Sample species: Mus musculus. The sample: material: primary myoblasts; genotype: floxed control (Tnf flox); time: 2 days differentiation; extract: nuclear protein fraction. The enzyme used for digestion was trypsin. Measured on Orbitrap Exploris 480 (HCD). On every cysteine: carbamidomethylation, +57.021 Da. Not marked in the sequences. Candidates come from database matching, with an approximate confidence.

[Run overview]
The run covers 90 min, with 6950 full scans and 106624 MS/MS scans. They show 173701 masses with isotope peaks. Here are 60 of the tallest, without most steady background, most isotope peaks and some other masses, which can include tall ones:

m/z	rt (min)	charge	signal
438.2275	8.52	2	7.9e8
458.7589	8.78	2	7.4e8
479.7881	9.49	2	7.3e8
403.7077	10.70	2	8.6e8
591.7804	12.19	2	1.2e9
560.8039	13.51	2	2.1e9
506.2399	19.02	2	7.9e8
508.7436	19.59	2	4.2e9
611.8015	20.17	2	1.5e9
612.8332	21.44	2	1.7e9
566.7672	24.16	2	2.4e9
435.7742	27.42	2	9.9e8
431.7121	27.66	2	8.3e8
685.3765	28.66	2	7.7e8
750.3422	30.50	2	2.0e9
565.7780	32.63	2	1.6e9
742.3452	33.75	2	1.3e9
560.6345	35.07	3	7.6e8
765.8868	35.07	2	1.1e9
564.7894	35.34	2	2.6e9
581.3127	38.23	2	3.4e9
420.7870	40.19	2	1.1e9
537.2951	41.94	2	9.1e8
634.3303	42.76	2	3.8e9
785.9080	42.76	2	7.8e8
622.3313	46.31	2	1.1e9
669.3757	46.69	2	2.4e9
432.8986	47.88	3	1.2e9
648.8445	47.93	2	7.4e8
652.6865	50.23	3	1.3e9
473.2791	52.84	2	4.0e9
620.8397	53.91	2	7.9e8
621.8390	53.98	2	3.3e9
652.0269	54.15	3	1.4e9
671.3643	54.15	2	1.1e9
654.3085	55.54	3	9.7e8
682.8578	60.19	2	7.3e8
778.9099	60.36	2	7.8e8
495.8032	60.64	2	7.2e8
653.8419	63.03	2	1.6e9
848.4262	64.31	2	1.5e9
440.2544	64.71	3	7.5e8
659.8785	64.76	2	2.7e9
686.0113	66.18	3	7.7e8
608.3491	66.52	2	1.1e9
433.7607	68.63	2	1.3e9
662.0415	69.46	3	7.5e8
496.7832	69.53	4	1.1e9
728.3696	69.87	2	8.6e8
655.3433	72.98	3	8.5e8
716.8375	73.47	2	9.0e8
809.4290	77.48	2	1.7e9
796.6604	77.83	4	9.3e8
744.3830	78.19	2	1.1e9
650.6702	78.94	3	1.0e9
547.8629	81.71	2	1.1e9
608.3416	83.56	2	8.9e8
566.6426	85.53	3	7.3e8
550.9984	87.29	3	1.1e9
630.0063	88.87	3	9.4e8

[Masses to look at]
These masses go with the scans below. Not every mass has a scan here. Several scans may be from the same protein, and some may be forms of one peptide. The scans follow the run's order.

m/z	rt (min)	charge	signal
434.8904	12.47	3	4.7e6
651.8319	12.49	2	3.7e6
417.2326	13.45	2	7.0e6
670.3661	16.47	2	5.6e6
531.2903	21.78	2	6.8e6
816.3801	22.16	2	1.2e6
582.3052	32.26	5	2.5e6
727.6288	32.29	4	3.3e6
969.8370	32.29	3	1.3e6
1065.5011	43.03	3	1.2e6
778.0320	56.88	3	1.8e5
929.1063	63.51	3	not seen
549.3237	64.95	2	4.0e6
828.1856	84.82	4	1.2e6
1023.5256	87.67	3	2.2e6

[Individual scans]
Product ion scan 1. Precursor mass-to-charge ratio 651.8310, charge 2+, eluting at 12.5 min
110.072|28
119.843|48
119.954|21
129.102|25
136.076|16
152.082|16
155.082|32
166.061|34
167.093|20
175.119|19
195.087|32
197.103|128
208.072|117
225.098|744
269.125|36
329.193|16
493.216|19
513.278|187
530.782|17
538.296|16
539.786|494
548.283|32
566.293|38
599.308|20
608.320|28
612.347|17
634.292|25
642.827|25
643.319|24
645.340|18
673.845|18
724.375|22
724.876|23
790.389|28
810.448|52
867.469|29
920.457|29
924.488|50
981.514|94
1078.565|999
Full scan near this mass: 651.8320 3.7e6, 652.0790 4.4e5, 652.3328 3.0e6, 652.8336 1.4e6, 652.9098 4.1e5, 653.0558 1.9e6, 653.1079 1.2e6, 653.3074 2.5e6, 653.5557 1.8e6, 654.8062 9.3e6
Candidate sequences:
1. SHPGGGPTVPSPGR (prob. 99%)
From: Tensin-1 (Tns1, E9Q0S6)
Assigned peaks: y1 = 175.12; y3 = 329.19; y5 = 513.28; y6 = 612.35; y8 = 810.45; y9 = 867.47; y10 = 924.49; y11 = 981.51; y12 = 1078.57; y12 2+ = 539.79; y13 2+ = 608.32; b2 = 225.10; b6 = 493.22; b9 = 790.39; y12-H2O 2+ = 530.78; y13-H2O 2+ = 599.31; a2 = 197.10; precursor-H2O 2+ = 642.83; precursor-NH3 2+ = 643.32; int. PG = 155.08; int. PGGG = 269.13; immonium H = 110.07

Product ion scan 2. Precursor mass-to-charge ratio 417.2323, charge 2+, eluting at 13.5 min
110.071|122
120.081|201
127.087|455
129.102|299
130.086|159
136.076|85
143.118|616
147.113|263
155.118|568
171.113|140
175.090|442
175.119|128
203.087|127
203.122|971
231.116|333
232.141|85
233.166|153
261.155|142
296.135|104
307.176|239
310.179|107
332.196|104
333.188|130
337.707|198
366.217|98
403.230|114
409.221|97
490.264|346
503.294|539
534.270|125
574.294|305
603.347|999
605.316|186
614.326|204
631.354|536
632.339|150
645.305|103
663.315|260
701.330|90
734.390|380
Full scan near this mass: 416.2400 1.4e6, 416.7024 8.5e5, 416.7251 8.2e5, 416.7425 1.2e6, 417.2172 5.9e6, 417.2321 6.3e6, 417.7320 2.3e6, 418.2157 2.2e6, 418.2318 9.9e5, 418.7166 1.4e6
Candidate sequences:
1. VMLSAGQK (prob. 99%)
From: Tensin-1 (Tns1, E9Q0S6)
Assigned peaks: y1 = 147.11; y3 = 332.20; y4 = 403.23; y5 = 490.26; y6 = 603.35; y7 = 734.39; b2 = 231.12; y1-H2O = 129.10; y1-NH3 = 130.09; a2 = 203.12

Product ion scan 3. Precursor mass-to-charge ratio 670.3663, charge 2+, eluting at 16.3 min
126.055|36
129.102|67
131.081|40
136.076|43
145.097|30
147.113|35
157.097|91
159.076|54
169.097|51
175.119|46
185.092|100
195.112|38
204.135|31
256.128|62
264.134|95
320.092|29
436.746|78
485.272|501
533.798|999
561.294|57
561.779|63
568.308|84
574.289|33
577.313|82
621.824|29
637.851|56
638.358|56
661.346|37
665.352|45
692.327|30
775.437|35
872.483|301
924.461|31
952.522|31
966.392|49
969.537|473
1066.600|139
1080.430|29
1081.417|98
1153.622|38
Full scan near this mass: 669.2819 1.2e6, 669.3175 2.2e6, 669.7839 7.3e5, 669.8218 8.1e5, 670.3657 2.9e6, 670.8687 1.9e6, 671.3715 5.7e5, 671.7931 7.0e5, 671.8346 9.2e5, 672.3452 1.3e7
Candidate sequences:
1. VSSPPPTITQQGK (prob. 99%)
From: Tensin-1 (Tns1, E9Q0S6)
Assigned peaks: y1 = 147.11; y2 = 204.14; y5 = 561.29; y7 = 775.44; y8 = 872.48; y8 2+ = 436.75; y9 = 969.54; y9 2+ = 485.27; y10 2+ = 533.80; y11 = 1153.62; y11 2+ = 577.31; y1-H2O = 129.10; y11-H2O 2+ = 568.31; b2-H2O = 169.10; b3-H2O = 256.13; int. SP-CO = 157.10; int. SP = 185.09; int. PP = 195.11

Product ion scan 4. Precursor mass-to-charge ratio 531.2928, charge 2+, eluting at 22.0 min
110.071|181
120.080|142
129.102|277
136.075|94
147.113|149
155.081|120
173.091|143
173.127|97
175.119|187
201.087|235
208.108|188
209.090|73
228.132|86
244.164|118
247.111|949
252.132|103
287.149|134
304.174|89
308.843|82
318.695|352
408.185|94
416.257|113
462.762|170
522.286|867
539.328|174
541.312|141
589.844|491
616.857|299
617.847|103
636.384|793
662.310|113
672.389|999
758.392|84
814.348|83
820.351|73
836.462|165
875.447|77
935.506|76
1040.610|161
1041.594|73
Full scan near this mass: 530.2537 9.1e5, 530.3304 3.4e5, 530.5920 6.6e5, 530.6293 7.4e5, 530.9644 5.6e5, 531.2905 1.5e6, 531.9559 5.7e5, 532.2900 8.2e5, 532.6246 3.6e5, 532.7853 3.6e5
Candidate sequences:
1. QPAEPPGPLR (prob. 90%)
From: Tensin-1 (Tns1, E9Q0S6)
Assigned peaks: y1 = 175.12; y5 = 539.33; y6 = 636.38; y6 2+ = 318.70; y8 = 836.46; b2-H2O = 208.11; b2-NH3 = 209.09; b4-H2O = 408.19; precursor-H2O 2+ = 522.29

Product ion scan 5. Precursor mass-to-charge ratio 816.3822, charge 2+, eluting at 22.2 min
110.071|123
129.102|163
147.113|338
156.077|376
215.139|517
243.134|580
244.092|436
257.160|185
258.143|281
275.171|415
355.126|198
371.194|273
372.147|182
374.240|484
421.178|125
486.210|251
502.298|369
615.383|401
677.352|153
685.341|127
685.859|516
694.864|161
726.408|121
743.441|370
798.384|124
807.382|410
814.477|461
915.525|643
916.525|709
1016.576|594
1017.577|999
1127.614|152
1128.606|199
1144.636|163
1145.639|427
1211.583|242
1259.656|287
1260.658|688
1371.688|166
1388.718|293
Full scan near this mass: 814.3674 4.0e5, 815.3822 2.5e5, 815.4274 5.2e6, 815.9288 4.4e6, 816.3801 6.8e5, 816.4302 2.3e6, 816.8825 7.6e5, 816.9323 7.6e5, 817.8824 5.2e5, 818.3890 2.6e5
Candidate sequences:
1. EGPHPAWSQQVTSAH (prob. 45%)
From: Tensin-1 (Tns1, E9Q0S6), if the peptide is right
Assigned peaks: y1 = 156.08; y11 = 1211.58; b4 = 421.18; precursor-H2O 2+ = 807.38; immonium H = 110.07

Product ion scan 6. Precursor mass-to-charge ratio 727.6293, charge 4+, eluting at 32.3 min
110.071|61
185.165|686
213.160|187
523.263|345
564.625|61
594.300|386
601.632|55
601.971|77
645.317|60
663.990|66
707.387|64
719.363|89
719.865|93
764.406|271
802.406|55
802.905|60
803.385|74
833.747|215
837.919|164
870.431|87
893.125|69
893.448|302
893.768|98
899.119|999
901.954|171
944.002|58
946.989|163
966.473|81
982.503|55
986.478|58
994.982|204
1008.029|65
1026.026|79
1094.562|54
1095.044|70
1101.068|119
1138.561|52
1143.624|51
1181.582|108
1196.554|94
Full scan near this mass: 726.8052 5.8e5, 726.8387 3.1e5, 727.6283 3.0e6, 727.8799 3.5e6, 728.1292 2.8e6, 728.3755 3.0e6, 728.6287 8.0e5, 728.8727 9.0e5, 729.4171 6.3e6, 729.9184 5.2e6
Candidate sequences:
1. VIPVHSSHSAPIRPSYSAQEGLAGYQR (prob. 99%)
From: Tensin-1 (Tns1, E9Q0S6)
Assigned peaks: y4 = 523.26; y5 = 594.30; y6 = 707.39; y7 = 764.41; y8 = 893.45; y17 2+ = 946.99; y18 2+ = 982.50; y19 2+ = 1026.03; y20 2+ = 1094.56; y22 2+ = 1181.58; y23 3+ = 833.75; y25 3+ = 899.12; b2 = 213.16; b18 2+ = 944.00; b19 2+ = 1008.03; b21 2+ = 1101.07; a2 = 185.17; immonium H = 110.07

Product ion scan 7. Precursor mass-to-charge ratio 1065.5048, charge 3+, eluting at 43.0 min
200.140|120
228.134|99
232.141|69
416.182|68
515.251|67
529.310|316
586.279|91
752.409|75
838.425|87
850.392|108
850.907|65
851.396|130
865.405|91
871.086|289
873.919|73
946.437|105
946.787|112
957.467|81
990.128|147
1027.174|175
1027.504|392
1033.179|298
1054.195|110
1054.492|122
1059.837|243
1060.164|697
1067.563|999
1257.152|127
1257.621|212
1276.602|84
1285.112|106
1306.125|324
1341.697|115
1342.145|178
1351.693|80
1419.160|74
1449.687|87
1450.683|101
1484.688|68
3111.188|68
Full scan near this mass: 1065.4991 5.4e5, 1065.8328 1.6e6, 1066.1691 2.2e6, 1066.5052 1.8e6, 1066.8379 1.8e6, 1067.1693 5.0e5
Candidate sequences:
1. QVMGPSGPGFHGNVVSGHPASAATTPGS(ph)PSLGR (prob. 55%)
From: Tensin-1 (Tns1, E9Q0S6), if the peptide is right
Assigned peaks: y2 = 232.14; y5 = 529.31; y8 = 850.39; y15 = 1449.69; b2 = 228.13; b20 2+ = 957.47; y8-H3PO4 = 752.41; y15-H3PO4 = 1351.69; b22-H2O 2+ = 1027.50; a2 = 200.14; precursor-NH3 3+ = 1059.84; precursor-NH3 3+ 13C = 1060.16; y15 13C = 1450.68

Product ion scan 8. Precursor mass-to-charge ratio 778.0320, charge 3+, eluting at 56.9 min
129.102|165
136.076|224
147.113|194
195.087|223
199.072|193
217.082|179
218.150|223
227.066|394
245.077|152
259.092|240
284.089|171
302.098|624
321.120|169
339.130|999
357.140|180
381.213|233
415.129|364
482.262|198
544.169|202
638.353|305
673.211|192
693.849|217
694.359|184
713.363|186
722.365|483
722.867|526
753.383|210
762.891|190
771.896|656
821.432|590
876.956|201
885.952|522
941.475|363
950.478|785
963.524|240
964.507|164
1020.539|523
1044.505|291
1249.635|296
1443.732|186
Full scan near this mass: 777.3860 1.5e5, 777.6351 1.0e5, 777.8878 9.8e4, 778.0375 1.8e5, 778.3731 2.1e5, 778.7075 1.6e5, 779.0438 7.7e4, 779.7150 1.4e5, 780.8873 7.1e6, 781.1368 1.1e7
Candidate sequences:
1. EDGMEEVVGHTQGPLDGSLYAK (prob. 99%)
From: Tensin-1 (Tns1, E9Q0S6)
Assigned peaks: y1 = 147.11; y2 = 218.15; y3 = 381.21; y6 = 638.35; y7 = 753.38; y9 = 963.52; y9 2+ = 482.26; y10 = 1020.54; y12 = 1249.64; y13 2+ = 693.85; y14 = 1443.73; y14 2+ = 722.37; y15 2+ = 771.90; y16 2+ = 821.43; y17 2+ = 885.95; y18 2+ = 950.48; y20 2+ = 1044.51; b2 = 245.08; b3 = 302.10; y1-H2O = 129.10; y14-H2O 2+ = 713.36; y15-H2O 2+ = 762.89; y17-H2O 2+ = 876.96; y18-H2O 2+ = 941.48; b2-H2O = 227.07; b3-H2O = 284.09; b4-H2O = 415.13; b5-H2O = 544.17; b6-H2O = 673.21; a2 = 217.08; int. GH = 195.09; int. EE = 259.09; immonium Y = 136.08; y14 2+ 13C = 722.87

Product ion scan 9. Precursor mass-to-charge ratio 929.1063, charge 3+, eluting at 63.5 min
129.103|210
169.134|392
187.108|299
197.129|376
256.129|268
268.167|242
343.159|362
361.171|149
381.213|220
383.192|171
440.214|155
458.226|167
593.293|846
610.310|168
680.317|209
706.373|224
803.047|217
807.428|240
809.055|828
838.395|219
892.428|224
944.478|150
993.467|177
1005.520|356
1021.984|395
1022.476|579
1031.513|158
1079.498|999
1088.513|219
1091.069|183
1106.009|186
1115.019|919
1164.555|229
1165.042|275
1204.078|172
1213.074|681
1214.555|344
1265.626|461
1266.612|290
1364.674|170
Candidate sequences:
1. VSSSPVAN(deam)GMASGSSTVSFSHTLPDFSK (prob. 95%)
From: Tensin-1 (Tns1, E9Q0S6)
Assigned peaks: y3 = 381.21; y5 = 593.29; y6 = 706.37; y7 = 807.43; y8 = 944.48; y9 = 1031.51; y11 = 1265.63; y12 = 1364.67; y17 2+ = 892.43; y19 2+ = 993.47; y20 2+ = 1021.98; y21 2+ = 1079.50; y22 2+ = 1115.02; y23 2+ = 1164.56; y24 2+ = 1213.07; b2 = 187.11; b4 = 361.17; b5 = 458.23; y1-H2O = 129.10; y22-H2O 2+ = 1106.01; y24-H2O 2+ = 1204.08; b3-H2O = 256.13; b4-H2O = 343.16; b5-H2O = 440.21; b7-H2O = 610.31; b23-NH3 2+ = 1088.51; int. PV-CO = 169.13; int. PV = 197.13; int. PVA = 268.17; int. PVAN(deam) = 383.19

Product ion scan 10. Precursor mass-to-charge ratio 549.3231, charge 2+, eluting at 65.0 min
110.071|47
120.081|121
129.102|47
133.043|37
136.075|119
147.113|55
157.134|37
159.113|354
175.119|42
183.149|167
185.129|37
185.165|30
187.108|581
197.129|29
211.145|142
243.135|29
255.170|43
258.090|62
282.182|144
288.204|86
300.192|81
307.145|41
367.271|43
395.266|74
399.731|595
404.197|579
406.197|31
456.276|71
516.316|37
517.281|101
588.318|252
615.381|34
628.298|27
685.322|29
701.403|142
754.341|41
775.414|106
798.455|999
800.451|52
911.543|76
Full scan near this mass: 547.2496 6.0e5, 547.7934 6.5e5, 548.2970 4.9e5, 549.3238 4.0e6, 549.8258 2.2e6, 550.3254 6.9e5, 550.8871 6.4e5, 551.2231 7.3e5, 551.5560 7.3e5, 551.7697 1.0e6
Candidate sequences:
1. SVIPLALPCK (prob. 99%)
From: Tensin-1 (Tns1, E9Q0S6)
Assigned peaks: y1 = 147.11; y2 = 307.15; y3 = 404.20; y4 = 517.28; y5 = 588.32; y6 = 701.40; y7 = 798.46; y7 2+ = 399.73; y8 = 911.54; y8 2+ = 456.28; b2 = 187.11; b3 = 300.19; y1-H2O = 129.10; b3-H2O = 282.18; a2 = 159.11; int. LA-CO = 157.13; int. IP-CO = 183.15; int. LA = 185.13; int. IP = 211.15; int. PC = 258.09; int. IPLA = 395.27; immonium C(cam) = 133.04

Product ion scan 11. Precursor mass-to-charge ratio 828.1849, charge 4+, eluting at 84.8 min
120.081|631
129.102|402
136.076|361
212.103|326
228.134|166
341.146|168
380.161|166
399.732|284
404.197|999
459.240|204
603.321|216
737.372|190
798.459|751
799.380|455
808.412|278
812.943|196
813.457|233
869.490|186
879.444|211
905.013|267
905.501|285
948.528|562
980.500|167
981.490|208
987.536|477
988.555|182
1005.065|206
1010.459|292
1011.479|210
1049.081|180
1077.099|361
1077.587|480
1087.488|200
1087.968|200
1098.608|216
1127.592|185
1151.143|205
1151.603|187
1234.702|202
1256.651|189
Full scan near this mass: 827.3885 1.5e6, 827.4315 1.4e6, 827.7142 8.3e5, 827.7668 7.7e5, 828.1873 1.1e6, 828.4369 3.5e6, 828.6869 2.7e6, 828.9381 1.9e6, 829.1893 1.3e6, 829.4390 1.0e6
Compared with scan 10, this peptide measures about 2212.08 Da heavier. Shared peaks include that scan's y3, y7 and y7 2+.
Candidate sequences:
1. LKGCPNEPNFGSLSALVYQHSVIPLALPCK (prob. 90%)
From: Tensin-1 (Tns1, E9Q0S6)
Assigned peaks: y3 = 404.20; y7 = 798.46; y7 2+ = 399.73; y11 = 1234.70; y14 2+ = 812.94; y15 2+ = 869.49; y16 2+ = 905.01; y17 2+ = 948.53; y18 2+ = 1005.07; y20 2+ = 1077.10; b4 = 459.24; b7 = 799.38; b23 2+ = 1256.65; y1-H2O = 129.10; int. PN = 212.10; int. PNE = 341.15; immonium F = 120.08; immonium Y = 136.08

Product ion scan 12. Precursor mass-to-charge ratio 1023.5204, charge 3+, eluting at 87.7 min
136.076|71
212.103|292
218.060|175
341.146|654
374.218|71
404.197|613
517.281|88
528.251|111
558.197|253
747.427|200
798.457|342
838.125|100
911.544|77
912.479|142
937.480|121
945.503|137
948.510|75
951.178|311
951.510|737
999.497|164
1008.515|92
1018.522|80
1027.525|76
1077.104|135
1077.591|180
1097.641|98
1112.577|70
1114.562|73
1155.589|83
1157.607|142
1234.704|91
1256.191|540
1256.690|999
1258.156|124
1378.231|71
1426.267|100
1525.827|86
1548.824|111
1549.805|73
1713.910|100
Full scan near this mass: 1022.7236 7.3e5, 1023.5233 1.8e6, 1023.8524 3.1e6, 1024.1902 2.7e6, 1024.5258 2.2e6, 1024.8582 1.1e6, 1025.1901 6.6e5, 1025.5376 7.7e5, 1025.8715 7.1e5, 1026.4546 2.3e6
Against scan 11, the neutral mass is about 241.17 Da lighter. Recurring here: scan 11's y3, y7, y11 and y20 2+. Moved by the same mass: scan 11's b7 to 558.20 (b5 here).
Candidate sequences:
1. GCPNEPNFGSLSALVYQHSVIPLALPCK (prob. 90%)
From: Tensin-1 (Tns1, E9Q0S6)
Assigned peaks: y3 = 404.20; y4 = 517.28; y7 = 798.46; y8 = 911.54; y10 = 1097.64; y11 = 1234.70; y13 = 1525.83; y20 2+ = 1077.10; y23 2+ = 1256.19; y26 2+ = 1426.27; b2 = 218.06; b5 = 558.20; int. PNE = 341.15; immonium Y = 136.08; y23 2+ 13C = 1256.69

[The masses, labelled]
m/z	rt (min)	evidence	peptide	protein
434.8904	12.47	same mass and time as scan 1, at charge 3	SHPGGGPTVPSPGR	Tns1
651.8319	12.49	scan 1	SHPGGGPTVPSPGR	Tns1
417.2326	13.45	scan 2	VMLSAGQK	Tns1
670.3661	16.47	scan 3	VSSPPPTITQQGK	Tns1
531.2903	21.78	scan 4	QPAEPPGPLR	Tns1
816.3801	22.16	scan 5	EGPHPAWSQQVTSAH (only a guess)	Tns1, if the peptide is right
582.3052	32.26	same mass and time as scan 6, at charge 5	VIPVHSSHSAPIRPSYSAQEGLAGYQR	Tns1
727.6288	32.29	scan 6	VIPVHSSHSAPIRPSYSAQEGLAGYQR	Tns1
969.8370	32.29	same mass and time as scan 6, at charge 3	VIPVHSSHSAPIRPSYSAQEGLAGYQR	Tns1
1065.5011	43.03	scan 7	QVMGPSGPGFHGNVVSGHPASAATTPGS(ph)PSLGR (uncertain)	Tns1, if the peptide is right
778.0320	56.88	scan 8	EDGMEEVVGHTQGPLDGSLYAK	Tns1
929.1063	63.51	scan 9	VSSSPVAN(deam)GMASGSSTVSFSHTLPDFSK	Tns1
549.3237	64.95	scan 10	SVIPLALPCK	Tns1
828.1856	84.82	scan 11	LKGCPNEPNFGSLSALVYQHSVIPLALPCK	Tns1
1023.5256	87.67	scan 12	GCPNEPNFGSLSALVYQHSVIPLALPCK	Tns1

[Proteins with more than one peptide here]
- Scans 1, 2, 3, 4, 6, 8, 9, 10, 11 and 12: 10 peptides of Tensin-1 (Tns1, E9Q0S6). These scans cover residues 518-539, 636-649, 738-764, 1040-1049, 1565-1592, 1656-1668, 1691-1720 and 1880-1887 of its 1888 residues. Scans 5 and 7 may belong here too.